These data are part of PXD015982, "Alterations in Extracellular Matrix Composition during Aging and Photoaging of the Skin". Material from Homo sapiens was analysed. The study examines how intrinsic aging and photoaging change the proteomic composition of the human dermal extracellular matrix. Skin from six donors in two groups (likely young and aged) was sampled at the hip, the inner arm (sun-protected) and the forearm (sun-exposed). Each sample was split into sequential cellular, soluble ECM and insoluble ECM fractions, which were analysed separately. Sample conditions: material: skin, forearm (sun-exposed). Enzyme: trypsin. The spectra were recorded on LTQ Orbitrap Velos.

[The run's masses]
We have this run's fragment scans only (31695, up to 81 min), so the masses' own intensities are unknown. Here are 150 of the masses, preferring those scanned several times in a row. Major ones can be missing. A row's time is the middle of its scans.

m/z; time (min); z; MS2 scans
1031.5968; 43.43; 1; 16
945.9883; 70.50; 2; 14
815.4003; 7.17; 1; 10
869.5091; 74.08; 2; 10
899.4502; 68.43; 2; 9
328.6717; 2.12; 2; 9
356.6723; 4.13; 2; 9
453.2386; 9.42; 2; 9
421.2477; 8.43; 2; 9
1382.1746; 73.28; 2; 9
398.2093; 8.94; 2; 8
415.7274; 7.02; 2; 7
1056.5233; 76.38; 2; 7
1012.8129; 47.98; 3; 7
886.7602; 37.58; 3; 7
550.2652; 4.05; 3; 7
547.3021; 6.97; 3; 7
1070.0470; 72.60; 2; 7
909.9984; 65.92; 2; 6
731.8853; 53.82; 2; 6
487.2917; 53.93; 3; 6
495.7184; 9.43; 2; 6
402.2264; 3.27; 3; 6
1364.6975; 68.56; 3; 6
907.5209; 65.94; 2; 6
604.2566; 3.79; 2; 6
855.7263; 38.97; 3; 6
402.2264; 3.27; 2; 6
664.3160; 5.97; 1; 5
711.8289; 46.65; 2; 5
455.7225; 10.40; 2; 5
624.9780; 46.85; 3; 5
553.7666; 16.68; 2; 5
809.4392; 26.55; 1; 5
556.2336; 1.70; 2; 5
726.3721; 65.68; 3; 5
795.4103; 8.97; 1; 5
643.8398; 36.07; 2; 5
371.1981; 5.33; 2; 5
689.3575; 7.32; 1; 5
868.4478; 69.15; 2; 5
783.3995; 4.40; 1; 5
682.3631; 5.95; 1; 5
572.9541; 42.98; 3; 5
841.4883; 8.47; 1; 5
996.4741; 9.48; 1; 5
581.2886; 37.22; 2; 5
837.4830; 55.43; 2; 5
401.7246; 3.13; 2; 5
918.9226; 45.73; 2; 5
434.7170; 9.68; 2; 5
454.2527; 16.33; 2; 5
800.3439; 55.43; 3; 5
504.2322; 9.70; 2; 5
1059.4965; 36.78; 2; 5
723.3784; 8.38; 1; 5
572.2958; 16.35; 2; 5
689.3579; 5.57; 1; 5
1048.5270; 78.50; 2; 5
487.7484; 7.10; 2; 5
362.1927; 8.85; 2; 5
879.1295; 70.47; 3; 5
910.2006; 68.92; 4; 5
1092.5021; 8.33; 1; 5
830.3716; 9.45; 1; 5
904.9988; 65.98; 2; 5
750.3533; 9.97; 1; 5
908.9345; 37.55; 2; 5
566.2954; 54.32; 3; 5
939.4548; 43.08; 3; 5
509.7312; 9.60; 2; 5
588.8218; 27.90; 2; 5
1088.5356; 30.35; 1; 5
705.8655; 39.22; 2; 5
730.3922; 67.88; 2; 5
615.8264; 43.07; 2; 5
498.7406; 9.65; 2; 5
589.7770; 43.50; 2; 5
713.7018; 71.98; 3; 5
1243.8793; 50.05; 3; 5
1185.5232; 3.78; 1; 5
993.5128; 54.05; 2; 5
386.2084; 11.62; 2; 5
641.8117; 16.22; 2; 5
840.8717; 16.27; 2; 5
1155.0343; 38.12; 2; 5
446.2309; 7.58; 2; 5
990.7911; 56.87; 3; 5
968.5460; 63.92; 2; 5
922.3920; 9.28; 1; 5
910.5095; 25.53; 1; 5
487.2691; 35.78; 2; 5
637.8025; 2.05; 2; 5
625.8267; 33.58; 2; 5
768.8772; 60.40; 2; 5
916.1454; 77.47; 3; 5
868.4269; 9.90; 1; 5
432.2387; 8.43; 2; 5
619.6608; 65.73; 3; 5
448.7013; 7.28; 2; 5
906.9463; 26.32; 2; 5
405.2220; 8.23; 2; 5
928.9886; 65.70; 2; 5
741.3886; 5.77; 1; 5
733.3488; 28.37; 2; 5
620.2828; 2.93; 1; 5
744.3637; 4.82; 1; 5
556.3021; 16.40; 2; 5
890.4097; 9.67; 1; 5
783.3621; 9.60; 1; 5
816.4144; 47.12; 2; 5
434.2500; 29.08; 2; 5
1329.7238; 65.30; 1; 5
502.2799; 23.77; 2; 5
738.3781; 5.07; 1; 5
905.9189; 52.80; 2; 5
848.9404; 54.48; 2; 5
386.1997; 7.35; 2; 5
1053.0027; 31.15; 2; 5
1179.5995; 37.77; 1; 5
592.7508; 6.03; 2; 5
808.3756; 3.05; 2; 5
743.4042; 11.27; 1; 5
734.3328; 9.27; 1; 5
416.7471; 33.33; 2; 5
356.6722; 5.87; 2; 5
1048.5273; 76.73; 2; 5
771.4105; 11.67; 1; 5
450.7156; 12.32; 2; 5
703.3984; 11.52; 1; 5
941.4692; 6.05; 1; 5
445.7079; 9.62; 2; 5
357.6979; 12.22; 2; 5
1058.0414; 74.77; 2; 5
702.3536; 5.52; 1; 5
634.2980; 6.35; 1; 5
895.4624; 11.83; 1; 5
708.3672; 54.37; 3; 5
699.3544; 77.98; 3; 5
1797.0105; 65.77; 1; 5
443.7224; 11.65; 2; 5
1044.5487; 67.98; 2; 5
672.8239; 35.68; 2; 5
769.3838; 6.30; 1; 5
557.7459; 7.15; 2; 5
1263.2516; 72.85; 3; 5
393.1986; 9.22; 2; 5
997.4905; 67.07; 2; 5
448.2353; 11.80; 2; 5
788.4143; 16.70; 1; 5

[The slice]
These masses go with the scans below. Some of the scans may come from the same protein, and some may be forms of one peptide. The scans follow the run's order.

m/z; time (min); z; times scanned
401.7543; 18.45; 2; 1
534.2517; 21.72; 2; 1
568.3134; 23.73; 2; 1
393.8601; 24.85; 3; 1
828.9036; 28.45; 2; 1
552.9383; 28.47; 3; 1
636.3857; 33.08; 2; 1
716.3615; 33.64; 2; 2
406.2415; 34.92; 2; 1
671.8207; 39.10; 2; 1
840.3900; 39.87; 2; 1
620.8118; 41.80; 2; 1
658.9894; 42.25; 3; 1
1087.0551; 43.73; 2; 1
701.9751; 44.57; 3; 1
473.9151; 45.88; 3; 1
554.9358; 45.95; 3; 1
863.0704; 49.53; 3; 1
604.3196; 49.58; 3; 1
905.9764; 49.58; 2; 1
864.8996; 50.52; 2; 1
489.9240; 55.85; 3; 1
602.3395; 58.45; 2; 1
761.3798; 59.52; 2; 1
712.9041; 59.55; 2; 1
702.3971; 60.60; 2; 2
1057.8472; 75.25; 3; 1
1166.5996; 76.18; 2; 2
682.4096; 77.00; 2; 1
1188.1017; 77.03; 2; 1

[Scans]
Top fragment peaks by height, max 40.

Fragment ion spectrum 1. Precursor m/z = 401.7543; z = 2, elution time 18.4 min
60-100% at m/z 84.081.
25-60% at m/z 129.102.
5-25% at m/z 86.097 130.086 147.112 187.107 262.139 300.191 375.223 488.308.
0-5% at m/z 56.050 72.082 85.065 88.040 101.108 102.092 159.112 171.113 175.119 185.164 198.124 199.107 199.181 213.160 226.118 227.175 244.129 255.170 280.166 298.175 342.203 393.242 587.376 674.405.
Leading candidate: KSVLLDK
Certainty: firm, 99%
Peak labels:
m/z 72.082: immonium V
m/z 84.081: immonium K-NH3
m/z 86.097: immonium L/I
m/z 88.040: immonium D
m/z 101.108: a1+
m/z 129.102: y1-H2O+
m/z 130.086: y1-NH3+
m/z 147.112: y1+
m/z 198.124: b2-H2O+
m/z 199.107: b2-NH3+
m/z 244.129: y2-H2O+
m/z 262.139: y2+
m/z 298.175: b3-NH3+
m/z 300.191: int SVL
m/z 342.203: int LLD
m/z 375.223: y3+
m/z 393.242: precursor-NH3++
m/z 488.308: y4+
m/z 587.376: y5+
m/z 674.405: y6+

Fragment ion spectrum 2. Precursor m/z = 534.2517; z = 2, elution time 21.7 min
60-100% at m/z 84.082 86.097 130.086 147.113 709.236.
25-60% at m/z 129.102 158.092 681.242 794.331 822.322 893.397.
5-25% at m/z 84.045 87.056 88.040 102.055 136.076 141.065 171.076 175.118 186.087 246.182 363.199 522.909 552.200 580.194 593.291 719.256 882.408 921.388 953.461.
Leading candidate: NADQEELVK + a sodium ion in place of a proton (+21.982 Da) (site open)
Certainty: good, 90%
Peak labels:
m/z 84.045: immonium E-H2O
m/z 84.082: immonium K-NH3
m/z 86.097: immonium L/I
m/z 87.056: a1+
m/z 102.055: immonium E
m/z 129.102: y1-H2O+
m/z 130.086: y1-NH3+
m/z 147.113: y1+
m/z 158.092: a2+
m/z 186.087: b2+
m/z 246.182: y2+
m/z 552.200: a5+
m/z 580.194: b5+
m/z 681.242: a6+
m/z 709.236: b6+
m/z 794.331: a7+
m/z 822.322: b7+
m/z 882.408: y7+
m/z 893.397: a8+
m/z 921.388: b8+
m/z 953.461: y8+

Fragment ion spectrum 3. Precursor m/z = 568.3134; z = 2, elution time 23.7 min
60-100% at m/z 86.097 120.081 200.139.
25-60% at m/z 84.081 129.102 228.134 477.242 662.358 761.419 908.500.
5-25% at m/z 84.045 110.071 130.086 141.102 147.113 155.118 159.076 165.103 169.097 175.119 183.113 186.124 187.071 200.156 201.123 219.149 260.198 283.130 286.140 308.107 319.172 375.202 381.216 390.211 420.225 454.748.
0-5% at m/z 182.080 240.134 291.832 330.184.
Leading candidate: NLFVK[Carbamidomethyl]SAGSR
Certainty: good, 90%
Peak labels:
m/z 86.097: immonium L/I
m/z 120.081: immonium F
m/z 159.076: int SA
m/z 175.119: y1+
m/z 200.139: a2+
m/z 228.134: b2+
m/z 319.172: y3+
m/z 375.202: b3+
m/z 381.216: y7++
m/z 390.211: y4+
m/z 454.748: y8++
m/z 477.242: y5+
m/z 662.358: y6+
m/z 761.419: y7+
m/z 908.500: y8+

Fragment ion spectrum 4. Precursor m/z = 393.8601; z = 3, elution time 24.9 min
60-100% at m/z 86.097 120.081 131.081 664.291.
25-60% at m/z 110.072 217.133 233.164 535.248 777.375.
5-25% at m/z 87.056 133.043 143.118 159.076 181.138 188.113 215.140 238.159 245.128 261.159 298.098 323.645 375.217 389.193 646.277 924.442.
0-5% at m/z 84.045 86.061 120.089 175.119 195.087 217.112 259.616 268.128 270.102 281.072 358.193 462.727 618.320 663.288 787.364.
Leading candidate: SAPFIEC[Carbamidomethyl]HGR[Label:13C(6)]
Certainty: firm, 99%
Peak labels:
m/z 84.045: immonium E-H2O
m/z 86.097: immonium L/I
m/z 110.072: immonium H
m/z 120.081: immonium F
m/z 131.081: a2+
m/z 133.043: immonium C(cam)
m/z 159.076: b2+
m/z 181.138: y1+
m/z 188.113: y3++
m/z 195.087: int HG
m/z 217.133: int PF-CO
m/z 233.164: int FI-CO
m/z 238.159: y2+
m/z 245.128: int PF
m/z 259.616: y4-NH3++
m/z 261.159: int FI
m/z 268.128: y4++
m/z 270.102: int C[Carbamidomethyl]H-CO
m/z 298.098: int C[Carbamidomethyl]H
m/z 323.645: y5-H2O++
m/z 358.193: y3-NH3+
m/z 375.217: y3+
m/z 389.193: y6++
m/z 462.727: y7++
m/z 535.248: y4+
m/z 646.277: y5-H2O+
m/z 664.291: y5+
m/z 777.375: y6+
m/z 924.442: y7+

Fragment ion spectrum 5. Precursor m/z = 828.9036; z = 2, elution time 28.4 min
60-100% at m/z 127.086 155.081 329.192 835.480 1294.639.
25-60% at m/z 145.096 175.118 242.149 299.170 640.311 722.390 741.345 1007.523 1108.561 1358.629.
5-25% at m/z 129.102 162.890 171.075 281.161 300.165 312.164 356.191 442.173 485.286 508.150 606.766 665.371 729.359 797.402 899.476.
Leading candidate: GP[Oxidation]KGETGDLGPM[Oxidation]GVPGR
Certainty: tentative, 50%
Close rivals: GP[Oxidation]KGETGDLGP[Oxidation]MGVPGR, speculative, 25%; something unlisted, speculative, 25%
Peak labels (top candidate):
m/z 171.075: b2+
m/z 175.118: y1+
m/z 281.161: b3-H2O+
m/z 299.170: b3+
m/z 312.164: y3-NH3+
m/z 329.192: y3+
m/z 356.191: b4+
m/z 485.286: y5+
m/z 606.766: b13-NH3++
m/z 665.371: y7-CH4SO+
m/z 722.390: y8-CH4SO+
m/z 729.359: y7+
m/z 899.476: y9+
m/z 1007.523: y11-CH4SO+
m/z 1108.561: y12-CH4SO+
m/z 1294.639: y14-CH4SO+
m/z 1358.629: y14+

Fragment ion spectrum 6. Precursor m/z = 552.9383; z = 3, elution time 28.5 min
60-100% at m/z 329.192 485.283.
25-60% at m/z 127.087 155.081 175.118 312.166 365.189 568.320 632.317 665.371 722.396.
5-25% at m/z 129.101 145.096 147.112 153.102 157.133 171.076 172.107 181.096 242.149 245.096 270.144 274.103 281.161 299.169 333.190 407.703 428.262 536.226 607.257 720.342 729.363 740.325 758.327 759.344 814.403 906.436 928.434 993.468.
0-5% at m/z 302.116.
Leading candidate: GP[Oxidation]KGETGDLGPM[Oxidation]GVPGR
Certainty: tentative, 60%
Close rivals: something unlisted, tentative, 40%
Peak labels:
m/z 127.087: int GP-CO
m/z 155.081: int GP
m/z 171.076: b2+
m/z 175.118: y1+
m/z 242.149: int P[Oxidation]K
m/z 245.096: int PM[Oxidation]
m/z 274.103: int TGD
m/z 281.161: b3-H2O+
m/z 299.169: b3+
m/z 302.116: int GPM[Oxidation]
m/z 312.166: y3-NH3+
m/z 329.192: y3+
m/z 333.190: y7-CH4SO++
m/z 365.189: y7++
m/z 428.262: y4+
m/z 485.283: y5+
m/z 568.320: y6-CH4SO+
m/z 632.317: y6+
m/z 665.371: y7-CH4SO+
m/z 722.396: y8-CH4SO+
m/z 729.363: y7+
m/z 740.325: b8-H2O+
m/z 758.327: b8+
m/z 928.434: b10+

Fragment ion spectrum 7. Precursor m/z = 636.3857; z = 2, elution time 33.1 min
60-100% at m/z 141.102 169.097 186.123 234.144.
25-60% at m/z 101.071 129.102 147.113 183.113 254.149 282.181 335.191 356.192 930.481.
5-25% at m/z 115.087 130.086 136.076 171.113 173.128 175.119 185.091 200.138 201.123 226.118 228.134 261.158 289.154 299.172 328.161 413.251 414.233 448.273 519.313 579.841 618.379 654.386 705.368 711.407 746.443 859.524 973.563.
Leading candidate: IK[Carbamidomethyl]NLQVALTSK
Certainty: tentative, 55%
Close rivals: [Carbamidomethyl]-IKNLQVALTSK, speculative, 20%; something unlisted, speculative, 25%
Peak labels (top candidate):
m/z 101.071: immonium Q
m/z 129.102: y1-H2O+
m/z 130.086: y1-NH3+
m/z 147.113: y1+
m/z 234.144: y2+
m/z 282.181: b2-NH3+
m/z 299.172: int QVA
m/z 335.191: y3+
m/z 356.192: int NLQ
m/z 413.251: b3+
m/z 448.273: y4+
m/z 519.313: y5+
m/z 579.841: y10++
m/z 618.379: y6+
m/z 654.386: b5+
m/z 746.443: y7+
m/z 859.524: y8+
m/z 973.563: y9+

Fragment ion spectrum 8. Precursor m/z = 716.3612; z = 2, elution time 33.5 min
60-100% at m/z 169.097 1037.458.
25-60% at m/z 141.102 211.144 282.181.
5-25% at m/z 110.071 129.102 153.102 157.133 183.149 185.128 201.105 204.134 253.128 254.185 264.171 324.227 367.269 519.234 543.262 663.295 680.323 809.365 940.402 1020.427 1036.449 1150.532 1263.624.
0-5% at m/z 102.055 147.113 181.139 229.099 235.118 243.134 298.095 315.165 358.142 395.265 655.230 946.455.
Leading candidate: APLIPMEHC[Carbamidomethyl]TTR[Label:13C(6)]
Certainty: firm, 99%
Peak labels:
m/z 102.055: immonium E
m/z 110.071: immonium H
m/z 141.102: a2+
m/z 169.097: b2+
m/z 181.139: y1+
m/z 183.149: int PL-CO
m/z 201.105: int PM-CO
m/z 211.144: int PL
m/z 229.099: int PM
m/z 254.185: a3+
m/z 264.171: b3-H2O+
m/z 282.181: b3+
m/z 298.095: int HC[Carbamidomethyl]
m/z 324.227: int PLI
m/z 358.142: int PME
m/z 367.269: a4+
m/z 395.265: b4+
m/z 519.234: y8++
m/z 543.262: y4+
m/z 655.230: int PMEHC[Carbamidomethyl]
m/z 663.295: y5-NH3+
m/z 680.323: y5+
m/z 809.365: y6+
m/z 940.402: y7+
m/z 1020.427: y8-NH3+
m/z 1037.458: y8+
m/z 1150.532: b10+
m/z 1263.624: y10+

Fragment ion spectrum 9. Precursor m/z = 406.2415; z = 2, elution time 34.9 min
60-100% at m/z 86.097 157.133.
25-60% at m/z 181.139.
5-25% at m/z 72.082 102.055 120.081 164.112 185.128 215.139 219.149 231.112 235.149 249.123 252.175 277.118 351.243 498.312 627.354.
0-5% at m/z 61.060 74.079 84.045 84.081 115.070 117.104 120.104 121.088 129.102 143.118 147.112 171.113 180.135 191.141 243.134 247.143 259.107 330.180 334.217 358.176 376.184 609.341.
Leading candidate: ALEFVAR[Label:13C(6)]
Certainty: firm, 99%
Peak labels:
m/z 72.082: immonium V
m/z 84.045: immonium E-H2O
m/z 86.097: immonium L/I
m/z 102.055: immonium E
m/z 120.081: immonium F
m/z 143.118: int VA-CO
m/z 157.133: a2+
m/z 164.112: y1-NH3+
m/z 171.113: int VA
m/z 181.139: y1+
m/z 185.128: b2+
m/z 215.139: int LE-CO
m/z 219.149: int FV-CO
m/z 235.149: y2-NH3+
m/z 243.134: int LE
m/z 247.143: int FV
m/z 249.123: int EF-CO
m/z 252.175: y2+
m/z 259.107: int EF-H2O
m/z 277.118: int EF
m/z 334.217: y3-NH3+
m/z 351.243: y3+
m/z 358.176: int EFV-H2O
m/z 376.184: int EFV
m/z 498.312: y4+
m/z 609.341: y5-H2O+
m/z 627.354: y5+

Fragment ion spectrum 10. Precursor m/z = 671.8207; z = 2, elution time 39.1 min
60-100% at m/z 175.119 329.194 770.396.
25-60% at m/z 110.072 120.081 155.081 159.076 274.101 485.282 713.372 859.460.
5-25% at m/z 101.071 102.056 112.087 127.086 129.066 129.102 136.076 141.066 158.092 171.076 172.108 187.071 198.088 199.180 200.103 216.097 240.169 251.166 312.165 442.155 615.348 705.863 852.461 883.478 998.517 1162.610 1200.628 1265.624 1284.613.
Leading candidate: GETGDLGPMGVPGR
Certainty: firm, 99%
Peak labels:
m/z 102.056: immonium E
m/z 112.087: immonium R-NH3
m/z 127.086: int GP-CO
m/z 155.081: int GP
m/z 158.092: y1-NH3+
m/z 159.076: a2+
m/z 175.119: y1+
m/z 187.071: b2+
m/z 274.101: int TGD
m/z 312.165: y3-NH3+
m/z 329.194: y3+
m/z 442.155: b5-H2O+
m/z 485.282: y5+
m/z 713.372: y7+
m/z 770.396: y8+
m/z 883.478: y9+

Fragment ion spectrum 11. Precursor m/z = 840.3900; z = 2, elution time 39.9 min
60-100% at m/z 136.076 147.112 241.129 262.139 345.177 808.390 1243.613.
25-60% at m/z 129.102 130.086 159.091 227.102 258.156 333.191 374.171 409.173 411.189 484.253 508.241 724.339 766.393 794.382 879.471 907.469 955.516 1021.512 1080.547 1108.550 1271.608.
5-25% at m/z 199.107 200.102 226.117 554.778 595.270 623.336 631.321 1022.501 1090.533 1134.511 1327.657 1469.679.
Leading candidate: TRPEFYLNSYM[Oxidation]N[Deamidated]K
Certainty: firm, 99%
Peak labels:
m/z 129.102: y1-H2O+
m/z 130.086: y1-NH3+
m/z 136.076: immonium Y
m/z 147.112: y1+
m/z 199.107: int PE-CO
m/z 227.102: int PE
m/z 241.129: b2-NH3+
m/z 258.156: b2+
m/z 262.139: y2+
m/z 345.177: y3-CH4SO+
m/z 374.171: int PEF
m/z 409.173: y3+
m/z 484.253: b4+
m/z 508.241: y4-CH4SO+
m/z 554.778: b9++
m/z 595.270: y5-CH4SO+
m/z 631.321: b5+
m/z 766.393: a6+
m/z 794.382: b6+
m/z 808.390: precursor-CH4SO++
m/z 879.471: a7+
m/z 907.469: b7+
m/z 1021.512: b8+
m/z 1080.547: a9+
m/z 1090.533: b9-H2O+
m/z 1108.550: b9+
m/z 1243.613: a10+
m/z 1271.608: b10+
m/z 1469.679: b12-CH4SO+

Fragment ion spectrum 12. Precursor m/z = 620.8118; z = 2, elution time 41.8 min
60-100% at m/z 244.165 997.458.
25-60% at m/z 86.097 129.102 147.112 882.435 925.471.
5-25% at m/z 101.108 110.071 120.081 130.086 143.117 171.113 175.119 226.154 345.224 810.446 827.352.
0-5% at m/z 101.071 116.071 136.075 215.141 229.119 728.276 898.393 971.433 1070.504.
Leading candidate: VAVIQFSDDPK with a sodium ion in place of a proton (+21.982 Da) (unlocalised)
Certainty: good, 90%
Peak labels:
m/z 86.097: immonium L/I
m/z 101.071: immonium Q
m/z 101.108: immonium K
m/z 120.081: immonium F
m/z 129.102: y1-H2O+
m/z 130.086: y1-NH3+
m/z 143.117: a2+
m/z 147.112: y1+
m/z 171.113: b2+
m/z 226.154: y2-H2O+
m/z 244.165: y2+
m/z 882.435: b8+
m/z 997.458: b9+
m/z 1070.504: y9+

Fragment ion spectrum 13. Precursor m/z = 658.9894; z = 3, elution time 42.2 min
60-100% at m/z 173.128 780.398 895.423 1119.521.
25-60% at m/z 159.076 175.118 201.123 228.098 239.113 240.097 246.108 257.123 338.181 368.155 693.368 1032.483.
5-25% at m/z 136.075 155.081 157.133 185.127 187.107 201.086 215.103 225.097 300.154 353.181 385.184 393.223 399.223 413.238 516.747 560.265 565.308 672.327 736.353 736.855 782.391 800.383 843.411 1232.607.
Leading candidate: SASLQQQISHDSGAATFAR
Certainty: firm, 99%
Peak labels:
m/z 159.076: b2+
m/z 173.128: int SL-CO
m/z 175.118: y1+
m/z 201.123: int SL
m/z 225.097: int SH
m/z 228.098: b3-H2O+
m/z 246.108: b3+
m/z 257.123: int QQ
m/z 338.181: y7-H2O++
m/z 385.184: int QQQ
m/z 393.223: y3+
m/z 516.747: y10++
m/z 560.265: y11++
m/z 565.308: y5+
m/z 672.327: y13-NH3++
m/z 693.368: y7+
m/z 736.353: y14-NH3++
m/z 736.855: y14-NH3++ 13C
m/z 780.398: y8+
m/z 800.383: y15-NH3++
m/z 895.423: y9+
m/z 1032.483: y10+
m/z 1119.521: y11+
m/z 1232.607: y12+

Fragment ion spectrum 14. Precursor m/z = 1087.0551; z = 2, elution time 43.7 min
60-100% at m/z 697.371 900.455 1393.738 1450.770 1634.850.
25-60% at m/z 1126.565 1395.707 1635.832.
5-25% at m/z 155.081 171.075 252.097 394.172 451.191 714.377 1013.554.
Leading candidate: GAQGPAGP[Oxidation]AGPP[Oxidation]GLIGEQGISGPR
Certainty: speculative, 35%
Close rivals: something unlisted, fair, 65%
Peak labels:
m/z 155.081: int GP
m/z 171.075: int GP[Oxidation]
m/z 394.172: b5-NH3+
m/z 697.371: y14++
m/z 714.377: y7+
m/z 900.455: y9+
m/z 1013.554: y10+
m/z 1393.738: y14+
m/z 1450.770: y15+
m/z 1634.850: y17+

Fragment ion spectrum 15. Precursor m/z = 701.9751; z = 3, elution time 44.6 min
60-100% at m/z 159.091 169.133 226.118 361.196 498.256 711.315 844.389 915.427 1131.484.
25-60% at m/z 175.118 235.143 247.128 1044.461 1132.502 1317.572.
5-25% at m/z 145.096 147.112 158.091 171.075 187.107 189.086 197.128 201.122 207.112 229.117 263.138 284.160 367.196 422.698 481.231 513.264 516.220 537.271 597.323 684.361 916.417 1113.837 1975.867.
Leading candidate: PVSTQNC[Carbamidomethyl]WSEAC[Carbamidomethyl]SVHWR
Certainty: firm, 99%
Peak labels:
m/z 158.091: y1-NH3+
m/z 159.091: immonium W
m/z 169.133: a2+
m/z 171.075: int ST-H2O
m/z 175.118: y1+
m/z 187.107: int VS
m/z 189.086: int ST
m/z 197.128: b2+
m/z 284.160: b3+
m/z 361.196: y2+
m/z 367.196: b4-H2O+
m/z 422.698: y6++
m/z 481.231: y3-NH3+
m/z 498.256: y3+
m/z 513.264: b5+
m/z 597.323: y4+
m/z 684.361: y5+
m/z 844.389: y6+
m/z 915.427: y7+
m/z 1044.461: y8+
m/z 1131.484: y9+
m/z 1317.572: y10+

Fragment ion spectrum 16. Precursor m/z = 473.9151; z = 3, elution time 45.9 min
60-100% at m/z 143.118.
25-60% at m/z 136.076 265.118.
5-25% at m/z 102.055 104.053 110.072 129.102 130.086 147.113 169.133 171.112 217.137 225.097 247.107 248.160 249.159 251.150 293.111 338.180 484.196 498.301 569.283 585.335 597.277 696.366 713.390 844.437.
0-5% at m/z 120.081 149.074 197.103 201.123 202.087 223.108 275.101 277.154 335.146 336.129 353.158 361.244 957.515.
Leading candidate: GLEYIMQSHLTK
Certainty: firm, 99%
Peak labels:
m/z 102.055: immonium E
m/z 104.053: immonium M
m/z 110.072: immonium H
m/z 129.102: y1-H2O+
m/z 130.086: y1-NH3+
m/z 136.076: immonium Y
m/z 143.118: a2+
m/z 147.113: y1+
m/z 171.112: b2+
m/z 197.103: int SH-CO
m/z 225.097: int SH
m/z 248.160: y2+
m/z 249.159: int YI-CO
m/z 251.150: int HL
m/z 265.118: int EY-CO
m/z 275.101: int EY-H2O
m/z 277.154: int YI
m/z 293.111: int EY
m/z 335.146: int QSH-H2O
m/z 338.180: int SHL
m/z 353.158: int QSH
m/z 361.244: y3+
m/z 484.196: int MQSH
m/z 498.301: y4+
m/z 585.335: y5+
m/z 696.366: y6-NH3+
m/z 713.390: y6+
m/z 844.437: y7+
m/z 957.515: y8+

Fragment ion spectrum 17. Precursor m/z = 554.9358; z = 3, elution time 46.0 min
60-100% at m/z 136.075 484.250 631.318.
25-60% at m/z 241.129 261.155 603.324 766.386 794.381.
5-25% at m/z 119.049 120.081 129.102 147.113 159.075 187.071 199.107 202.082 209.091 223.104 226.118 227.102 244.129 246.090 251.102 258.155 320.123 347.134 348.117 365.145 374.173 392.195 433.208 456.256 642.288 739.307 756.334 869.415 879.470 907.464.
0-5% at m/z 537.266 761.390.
Relative to scan 11, this peptide measures about 16.98 Da lighter. Recurring here: scan 11's b2+, b4+, b5+, b6+, b7+ and y1+. Shifted by that mass: scan 11's y3+ to 392.195.
Leading candidate: TRPEFYLNSYMNK
Certainty: firm, 99%
Peak labels:
m/z 120.081: immonium F
m/z 129.102: y1-H2O+
m/z 136.075: immonium Y
m/z 147.113: y1+
m/z 199.107: int PE-CO
m/z 202.082: int NS
m/z 209.091: int PE-H2O
m/z 227.102: int PE
m/z 241.129: b2-NH3+
m/z 244.129: y2-NH3+
m/z 246.090: int MN
m/z 251.102: int SY
m/z 258.155: b2+
m/z 261.155: y2+
m/z 347.134: int NSY-H2O
m/z 365.145: int NSY
m/z 374.173: int PEF
m/z 392.195: y3+
m/z 456.256: a4+
m/z 484.250: b4+
m/z 603.324: a5+
m/z 631.318: b5+
m/z 642.288: y5+
m/z 739.307: y6-NH3+
m/z 756.334: y6+
m/z 766.386: a6+
m/z 794.381: b6+
m/z 869.415: y7+
m/z 879.470: a7+
m/z 907.464: b7+

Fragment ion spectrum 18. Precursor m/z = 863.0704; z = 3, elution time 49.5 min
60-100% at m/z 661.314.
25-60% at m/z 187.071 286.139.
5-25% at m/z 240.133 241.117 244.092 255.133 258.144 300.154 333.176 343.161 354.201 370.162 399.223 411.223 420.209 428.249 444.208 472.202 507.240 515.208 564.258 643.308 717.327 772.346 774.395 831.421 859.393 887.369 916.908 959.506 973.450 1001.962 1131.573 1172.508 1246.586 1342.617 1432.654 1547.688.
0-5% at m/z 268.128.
Leading candidate: GEVGEIGLDGLDGEDGDKGLPGSSGEK
Certainty: firm, 99%
Peak labels:
m/z 187.071: b2+
m/z 258.144: a3+
m/z 268.128: b3-H2O+
m/z 286.139: b3+
m/z 300.154: int GEI
m/z 333.176: y3+
m/z 343.161: b4+
m/z 399.223: int VGEI
m/z 420.209: y4+
m/z 444.208: a5+
m/z 472.202: b5+
m/z 507.240: y5+
m/z 515.208: int PGSSGE
m/z 564.258: y6+
m/z 643.308: y7-H2O+
m/z 661.314: y7+
m/z 774.395: y8+
m/z 831.421: y9+
m/z 859.393: y18++
m/z 916.908: y19++
m/z 959.506: y10+
m/z 973.450: y20++
m/z 1001.962: y21++
m/z 1246.586: y13+
m/z 1432.654: y15+
m/z 1547.688: y16+

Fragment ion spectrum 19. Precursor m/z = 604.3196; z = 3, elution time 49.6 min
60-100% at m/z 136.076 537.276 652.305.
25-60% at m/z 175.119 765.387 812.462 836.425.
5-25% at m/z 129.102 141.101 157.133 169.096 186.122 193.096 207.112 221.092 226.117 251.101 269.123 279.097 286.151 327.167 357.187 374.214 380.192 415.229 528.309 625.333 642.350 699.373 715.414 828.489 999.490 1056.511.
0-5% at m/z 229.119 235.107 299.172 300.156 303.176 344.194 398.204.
Leading candidate: [Carbamidomethyl]-TGKALNLGYALDYAQR
Certainty: tentative, 45%
Close rivals: TGK[Carbamidomethyl]ALNLGYALDYAQR, speculative, 30%; something unlisted, speculative, 25%
Peak labels (top candidate):
m/z 136.076: immonium Y
m/z 175.119: y1+
m/z 186.122: int GK
m/z 193.096: int GY-CO
m/z 207.112: int YA-CO
m/z 221.092: int GY
m/z 229.119: int LD
m/z 235.107: int YA
m/z 251.101: int DY-CO
m/z 279.097: int DY
m/z 286.151: y2-NH3+
m/z 299.172: int ALN
m/z 300.156: int ALD
m/z 303.176: y2+
m/z 327.167: b3-NH3+
m/z 344.194: b3+
m/z 357.187: y3-NH3+
m/z 374.214: y3+
m/z 398.204: b4-NH3+
m/z 415.229: b4+
m/z 528.309: b5+
m/z 537.276: y4+
m/z 625.333: b6-NH3+
m/z 642.350: b6+
m/z 652.305: y5+
m/z 765.387: y6+
m/z 812.462: b8+
m/z 836.425: y7+
m/z 999.490: y8+
m/z 1056.511: y9+

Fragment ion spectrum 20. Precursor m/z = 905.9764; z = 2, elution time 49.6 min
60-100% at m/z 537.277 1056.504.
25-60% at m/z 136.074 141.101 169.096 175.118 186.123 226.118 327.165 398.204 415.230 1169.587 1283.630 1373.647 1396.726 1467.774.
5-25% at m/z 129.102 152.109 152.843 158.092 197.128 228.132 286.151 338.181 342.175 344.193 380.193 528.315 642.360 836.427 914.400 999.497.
Leading candidate: TGK[Carbamidomethyl]ALNLGYALDYAQR
Certainty: tentative, 45%
Close rivals: [Carbamidomethyl]-TGKALNLGYALDYAQR, speculative, 30%; something unlisted, speculative, 25%
Peak labels (top candidate):
m/z 136.074: immonium Y
m/z 158.092: y1-NH3+
m/z 175.118: y1+
m/z 286.151: y2-NH3+
m/z 327.165: b3-NH3+
m/z 344.193: b3+
m/z 398.204: b4-NH3+
m/z 415.230: b4+
m/z 528.315: b5+
m/z 537.277: y4+
m/z 642.360: b6+
m/z 836.427: y7+
m/z 999.497: y8+
m/z 1056.504: y9+
m/z 1169.587: y10+
m/z 1283.630: y11+
m/z 1396.726: y12+
m/z 1467.774: y13+

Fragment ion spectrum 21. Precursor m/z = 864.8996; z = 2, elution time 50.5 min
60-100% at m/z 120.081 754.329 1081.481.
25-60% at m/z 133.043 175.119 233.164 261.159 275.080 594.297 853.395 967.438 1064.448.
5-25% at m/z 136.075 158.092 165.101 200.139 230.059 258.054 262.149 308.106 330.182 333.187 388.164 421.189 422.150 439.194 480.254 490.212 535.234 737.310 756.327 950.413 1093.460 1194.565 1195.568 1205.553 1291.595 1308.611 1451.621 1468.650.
Leading candidate: LFC[Carbamidomethyl]NINNVC[Carbamidomethyl]NFASR
Certainty: firm, 99%
Peak labels:
m/z 120.081: immonium F
m/z 133.043: immonium C(cam)
m/z 158.092: y1-NH3+
m/z 175.119: y1+
m/z 233.164: a2+
m/z 261.159: b2+
m/z 262.149: y2+
m/z 275.080: int C[Carbamidomethyl]N
m/z 308.106: int FC[Carbamidomethyl]
m/z 333.187: y3+
m/z 388.164: int C[Carbamidomethyl]NI
m/z 421.189: b3+
m/z 422.150: int FC[Carbamidomethyl]N
m/z 480.254: y4+
m/z 535.234: b4+
m/z 594.297: y5+
m/z 754.329: y6+
m/z 853.395: y7+
m/z 950.413: y8-NH3+
m/z 967.438: y8+
m/z 1064.448: y9-NH3+
m/z 1081.481: y9+
m/z 1194.565: y10+
m/z 1195.568: y10+ 13C
m/z 1308.611: y11+
m/z 1451.621: y12-NH3+
m/z 1468.650: y12+

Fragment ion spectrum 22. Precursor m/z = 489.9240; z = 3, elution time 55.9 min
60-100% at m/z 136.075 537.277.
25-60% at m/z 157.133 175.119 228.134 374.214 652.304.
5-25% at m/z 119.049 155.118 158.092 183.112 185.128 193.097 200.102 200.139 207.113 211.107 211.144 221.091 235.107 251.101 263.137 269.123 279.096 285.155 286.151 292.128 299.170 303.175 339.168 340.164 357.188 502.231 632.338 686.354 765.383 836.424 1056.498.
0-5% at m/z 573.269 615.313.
Leading candidate: ALNLGYALDYAQR
Certainty: firm, 99%
Peak labels:
m/z 136.075: immonium Y
m/z 157.133: a2+
m/z 158.092: y1-NH3+
m/z 175.119: y1+
m/z 185.128: b2+
m/z 193.097: int GY-CO
m/z 200.102: int AQ
m/z 200.139: int LN-CO
m/z 207.113: int YA-CO
m/z 221.091: int GY
m/z 228.134: int LN
m/z 235.107: int YA
m/z 251.101: int DY-CO
m/z 279.096: int DY
m/z 285.155: int NLG
m/z 286.151: y2-NH3+
m/z 292.128: int GYA
m/z 299.170: b3+
m/z 303.175: y2+
m/z 357.188: y3-NH3+
m/z 374.214: y3+
m/z 537.277: y4+
m/z 615.313: b6-NH3+
m/z 632.338: b6+
m/z 652.304: y5+
m/z 686.354: b7-NH3+
m/z 765.383: y6+
m/z 836.424: y7+

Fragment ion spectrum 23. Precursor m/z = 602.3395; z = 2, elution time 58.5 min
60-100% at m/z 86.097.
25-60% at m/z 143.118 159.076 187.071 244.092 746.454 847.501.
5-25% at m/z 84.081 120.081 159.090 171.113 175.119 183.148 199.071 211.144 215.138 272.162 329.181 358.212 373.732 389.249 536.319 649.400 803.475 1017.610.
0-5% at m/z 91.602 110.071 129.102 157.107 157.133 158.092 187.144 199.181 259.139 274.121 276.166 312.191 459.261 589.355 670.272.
Leading candidate: DAGITPLFLTR
Certainty: firm, 99%
Peak labels:
m/z 86.097: immonium L/I
m/z 120.081: immonium F
m/z 143.118: int GI-CO
m/z 157.107: y1-H2O+
m/z 158.092: y1-NH3+
m/z 159.076: a2+
m/z 171.113: int GI
m/z 175.119: y1+
m/z 183.148: int PL-CO
m/z 187.071: b2+
m/z 187.144: int IT-CO
m/z 211.144: int PL
m/z 215.138: int IT
m/z 244.092: b3+
m/z 259.139: y2-NH3+
m/z 272.162: int GIT
m/z 276.166: y2+
m/z 312.191: int ITP
m/z 358.212: int PLF
m/z 373.732: y6++
m/z 389.249: y3+
m/z 459.261: int TPLF
m/z 536.319: y4+
m/z 649.400: y5+
m/z 746.454: y6+
m/z 847.501: y7+
m/z 1017.610: y9+

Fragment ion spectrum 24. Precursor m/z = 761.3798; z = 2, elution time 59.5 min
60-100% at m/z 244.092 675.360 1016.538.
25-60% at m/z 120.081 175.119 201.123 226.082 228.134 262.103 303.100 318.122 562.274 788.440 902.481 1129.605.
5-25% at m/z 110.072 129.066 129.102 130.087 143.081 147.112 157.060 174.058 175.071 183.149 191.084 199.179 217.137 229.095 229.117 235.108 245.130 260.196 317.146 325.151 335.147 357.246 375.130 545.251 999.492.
Leading candidate: SSSMLNNIINLC[Carbamidomethyl]R
Certainty: firm, 99%
Peak labels:
m/z 157.060: b2-H2O+
m/z 175.071: b2+
m/z 175.119: y1+
m/z 217.137: int ML-CO
m/z 228.134: int LN
m/z 244.092: b3-H2O+
m/z 245.130: int ML
m/z 262.103: b3+
m/z 318.122: y2-NH3+
m/z 335.147: y2+
m/z 375.130: b4-H2O+
m/z 545.251: y4-NH3+
m/z 562.274: y4+
m/z 675.360: y5+
m/z 788.440: y6+
m/z 902.481: y7+
m/z 999.492: y8-NH3+
m/z 1016.538: y8+
m/z 1129.605: y9+

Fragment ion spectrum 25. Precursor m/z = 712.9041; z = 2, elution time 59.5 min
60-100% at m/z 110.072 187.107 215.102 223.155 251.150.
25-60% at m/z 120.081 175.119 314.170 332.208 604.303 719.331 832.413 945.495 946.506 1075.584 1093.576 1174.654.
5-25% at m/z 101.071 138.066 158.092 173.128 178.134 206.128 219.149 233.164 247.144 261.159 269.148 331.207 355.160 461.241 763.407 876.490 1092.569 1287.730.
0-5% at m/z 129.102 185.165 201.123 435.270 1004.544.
Leading candidate: HLVAQLAQEIFR
Certainty: firm, 99%
Peak labels:
m/z 101.071: immonium Q
m/z 110.072: immonium H
m/z 120.081: immonium F
m/z 158.092: y1-NH3+
m/z 175.119: y1+
m/z 223.155: a2+
m/z 233.164: int IF-CO
m/z 251.150: b2+
m/z 261.159: int IF
m/z 332.208: b3-H2O+
m/z 435.270: y3+
m/z 763.407: y6+
m/z 876.490: y7+
m/z 1004.544: y8+
m/z 1075.584: y9+
m/z 1174.654: y10+
m/z 1287.730: y11+

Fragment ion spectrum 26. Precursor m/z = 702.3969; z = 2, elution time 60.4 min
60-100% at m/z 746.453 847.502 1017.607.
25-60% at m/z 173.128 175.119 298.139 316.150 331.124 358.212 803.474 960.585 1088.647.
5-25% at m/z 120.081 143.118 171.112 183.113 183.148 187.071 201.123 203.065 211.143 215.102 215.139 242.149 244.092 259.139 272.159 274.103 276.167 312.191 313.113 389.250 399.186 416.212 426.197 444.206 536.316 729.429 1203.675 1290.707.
Against scan 23, this peptide measures about 200.11 Da heavier. Shared peaks include scan 23's y1+, y2+, y3+, y4+, y6+, y7+ and y9+. Moved by the same mass: that scan's b3+ to 444.206 (b5+ here).
Leading candidate: LSDAGITPLFLTR
Certainty: firm, 99%
Peak labels:
m/z 120.081: immonium F
m/z 143.118: int GI-CO
m/z 171.112: int GI
m/z 173.128: a2+
m/z 175.119: y1+
m/z 183.113: b2-H2O+
m/z 183.148: int PL-CO
m/z 187.071: int DA
m/z 201.123: b2+
m/z 203.065: int SD
m/z 211.143: int PL
m/z 215.139: int IT
m/z 242.149: int AGI
m/z 244.092: int DAG
m/z 259.139: y2-NH3+
m/z 272.159: int GIT
m/z 274.103: int SDA
m/z 276.167: y2+
m/z 298.139: b3-H2O+
m/z 312.191: int ITP
m/z 316.150: b3+
m/z 331.124: int SDAG
m/z 358.212: int PLF
m/z 389.250: y3+
m/z 416.212: a5+
m/z 426.197: b5-H2O+
m/z 444.206: b5+
m/z 536.316: y4+
m/z 729.429: y6-NH3+
m/z 746.453: y6+
m/z 847.502: y7+
m/z 960.585: y8+
m/z 1017.607: y9+
m/z 1088.647: y10+
m/z 1203.675: y11+
m/z 1290.707: y12+

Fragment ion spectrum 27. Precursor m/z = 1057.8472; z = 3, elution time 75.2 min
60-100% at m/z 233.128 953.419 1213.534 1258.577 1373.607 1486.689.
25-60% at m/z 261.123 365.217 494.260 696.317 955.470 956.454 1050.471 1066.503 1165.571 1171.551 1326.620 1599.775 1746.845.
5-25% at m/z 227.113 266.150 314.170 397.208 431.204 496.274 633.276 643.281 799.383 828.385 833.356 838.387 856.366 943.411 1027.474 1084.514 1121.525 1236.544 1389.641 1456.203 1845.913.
Leading candidate: YPPPAVESDAADIVFLIDSSEGVRPDGFAH
Certainty: firm, 99%
Peak labels:
m/z 227.113: y2+
m/z 233.128: a2+
m/z 261.123: b2+
m/z 266.150: int PPA
m/z 365.217: int PPAV
m/z 397.208: int PAVE
m/z 431.204: y4+
m/z 494.260: int PPAVE
m/z 643.281: y6+
m/z 799.383: y7+
m/z 955.470: y9+
m/z 1027.474: b10+
m/z 1066.503: y10-H2O+
m/z 1084.514: y10+
m/z 1171.551: y11+
m/z 1213.534: b12+
m/z 1258.577: y12+
m/z 1326.620: b13+
m/z 1373.607: y13+
m/z 1456.203: y28++
m/z 1486.689: y14+
m/z 1599.775: y15+
m/z 1746.845: y16+
m/z 1845.913: y17+

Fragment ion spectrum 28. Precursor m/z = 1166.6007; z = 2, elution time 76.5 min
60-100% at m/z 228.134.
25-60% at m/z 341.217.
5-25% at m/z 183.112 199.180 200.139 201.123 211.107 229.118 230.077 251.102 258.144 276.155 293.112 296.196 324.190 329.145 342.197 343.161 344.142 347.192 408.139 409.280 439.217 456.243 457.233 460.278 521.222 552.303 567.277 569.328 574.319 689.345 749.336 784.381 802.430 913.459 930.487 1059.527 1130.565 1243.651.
Leading candidate: LNLLDLDYELAEQLDNIAEK
Certainty: firm, 99%
Peak labels:
m/z 200.139: a2+
m/z 201.123: int LD-CO
m/z 211.107: b2-NH3+
m/z 228.134: b2+
m/z 229.118: int LD
m/z 230.077: int DN
m/z 258.144: y2-H2O+
m/z 276.155: y2+
m/z 293.112: int YE
m/z 324.190: b3-NH3+
m/z 329.145: int AEQ
m/z 341.217: b3+
m/z 343.161: int LDN
m/z 344.142: int DLD
m/z 347.192: y3+
m/z 408.139: int DYE
m/z 456.243: int NLLD
m/z 460.278: y4+
m/z 521.222: int LDYE
m/z 552.303: b5-NH3+
m/z 569.328: b5+
m/z 574.319: y5+
m/z 689.345: y6+
m/z 802.430: y7+
m/z 913.459: y8-NH3+
m/z 930.487: y8+
m/z 1059.527: y9+
m/z 1130.565: y10+
m/z 1243.651: y11+

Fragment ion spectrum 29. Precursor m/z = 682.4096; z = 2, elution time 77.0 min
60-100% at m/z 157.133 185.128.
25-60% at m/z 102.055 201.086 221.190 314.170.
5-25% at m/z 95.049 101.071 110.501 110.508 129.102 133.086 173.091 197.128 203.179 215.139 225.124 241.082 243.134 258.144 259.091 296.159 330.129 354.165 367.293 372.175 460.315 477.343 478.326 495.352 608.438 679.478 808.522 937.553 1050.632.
Leading candidate: unassigned

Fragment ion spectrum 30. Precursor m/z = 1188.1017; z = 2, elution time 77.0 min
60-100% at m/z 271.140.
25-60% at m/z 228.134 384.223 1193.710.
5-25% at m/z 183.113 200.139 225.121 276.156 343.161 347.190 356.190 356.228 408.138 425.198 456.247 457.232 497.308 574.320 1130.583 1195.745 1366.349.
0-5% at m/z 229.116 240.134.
Leading candidate: [Carbamyl]-LNLLDLDYELAEQLDNIAEK
Certainty: tentative, 40%
Close rivals: something unlisted, tentative, 60%
Peak labels:
m/z 200.139: int NL-CO
m/z 228.134: int NL
m/z 229.116: int LD
m/z 271.140: b2+
m/z 276.156: y2+
m/z 343.161: int LDN
m/z 347.190: y3+
m/z 356.228: a3+
m/z 384.223: b3+
m/z 408.138: int DYE
m/z 456.247: int NLLD
m/z 457.232: int LDLD
m/z 497.308: b4+
m/z 574.320: y5+

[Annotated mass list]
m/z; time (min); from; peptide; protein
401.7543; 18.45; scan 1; KSVLLDK; COL6A3
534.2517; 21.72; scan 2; NADQEELVK with a sodium ion in place of a proton (+21.982 Da); the site is not settled; COL6A3
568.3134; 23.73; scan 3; NLFVK[Carbamidomethyl]SAGSR; COL6A3
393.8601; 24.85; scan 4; SAPFIEC[Carbamidomethyl]HGR[Label:13C(6)]; COL4A1 (or a close relative)
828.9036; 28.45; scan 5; GP[Oxidation]KGETGDLGPM[Oxidation]GVPGR (only a guess); COL6A3, if the peptide is right
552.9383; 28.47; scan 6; GP[Oxidation]KGETGDLGPM[Oxidation]GVPGR (uncertain); COL6A3, if the peptide is right
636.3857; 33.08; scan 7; IK[Carbamidomethyl]NLQVALTSK (uncertain); COL6A3, if the peptide is right
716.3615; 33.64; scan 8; APLIPMEHC[Carbamidomethyl]TTR[Label:13C(6)]; SPARC
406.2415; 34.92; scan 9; ALEFVAR[Label:13C(6)]; COL6A3
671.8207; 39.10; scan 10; GETGDLGPMGVPGR; COL6A3
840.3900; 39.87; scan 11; TRPEFYLNSYM[Oxidation]N[Deamidated]K; COL6A3
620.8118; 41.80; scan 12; VAVIQFSDDPK, carrying a sodium ion in place of a proton (+21.982 Da) at an undetermined site; COL6A3
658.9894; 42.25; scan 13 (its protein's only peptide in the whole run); SASLQQQISHDSGAATFAR; KRT28 (or a close relative) (rests on one peptide)
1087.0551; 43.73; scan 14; GAQGPAGP[Oxidation]AGPP[Oxidation]GLIGEQGISGPR (only a guess); COL6A3, if the peptide is right
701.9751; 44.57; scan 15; PVSTQNC[Carbamidomethyl]WSEAC[Carbamidomethyl]SVHWR; ADAMTSL1
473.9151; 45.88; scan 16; GLEYIMQSHLTK; COL6A3
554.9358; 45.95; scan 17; TRPEFYLNSYMNK; COL6A3
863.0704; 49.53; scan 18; GEVGEIGLDGLDGEDGDKGLPGSSGEK; COL6A3
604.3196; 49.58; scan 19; [Carbamidomethyl]-TGKALNLGYALDYAQR (only a guess); COL6A3, if the peptide is right
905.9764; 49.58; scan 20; TGK[Carbamidomethyl]ALNLGYALDYAQR (only a guess); COL6A3, if the peptide is right
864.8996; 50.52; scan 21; LFC[Carbamidomethyl]NINNVC[Carbamidomethyl]NFASR; COL4A1
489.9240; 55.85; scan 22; ALNLGYALDYAQR; COL6A3
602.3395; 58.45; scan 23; DAGITPLFLTR; COL6A3
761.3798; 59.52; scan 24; SSSMLNNIINLC[Carbamidomethyl]R; PKP1
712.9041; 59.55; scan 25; HLVAQLAQEIFR; ADAMTSL1
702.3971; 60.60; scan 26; LSDAGITPLFLTR; COL6A3
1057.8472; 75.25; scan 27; YPPPAVESDAADIVFLIDSSEGVRPDGFAH; COL6A3
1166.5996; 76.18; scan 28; LNLLDLDYELAEQLDNIAEK; COL6A3
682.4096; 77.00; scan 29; unassigned; -
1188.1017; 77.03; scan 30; [Carbamyl]-LNLLDLDYELAEQLDNIAEK (only a guess); COL6A3, if the peptide is right

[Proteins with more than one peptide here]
- Scans 1, 2, 3, 9, 10, 11, 12, 16, 17, 18, 22, 23, 26, 27 and 28: 14 peptides of Collagen alpha-3(VI) chain (COL6A3, P12111). These scans cover residues 121-132, 913-925, 1076-1088, 1271-1281, 1372-1380, 1425-1454, 1519-1535, 2008-2027, 2104-2130, 2171-2184, 2466-2472 and 2533-2545 of its 3177 residues. Scans 5, 6, 7, 14, 19, 20 and 30 may belong here too.
- Scans 4 and 21: 2 peptides of Collagen alpha-1(IV) chain (COL4A1, P02462). These scans cover residues 1503-1516 and 1610-1619 of its 1669 residues. 1 of the peptides could also come from a close relative.
- Scans 15 and 25: 2 peptides of ADAMTS-like protein 1 (ADAMTSL1, Q8N6G6). These scans cover residues 1099-1110 and 1655-1671 of its 1762 residues.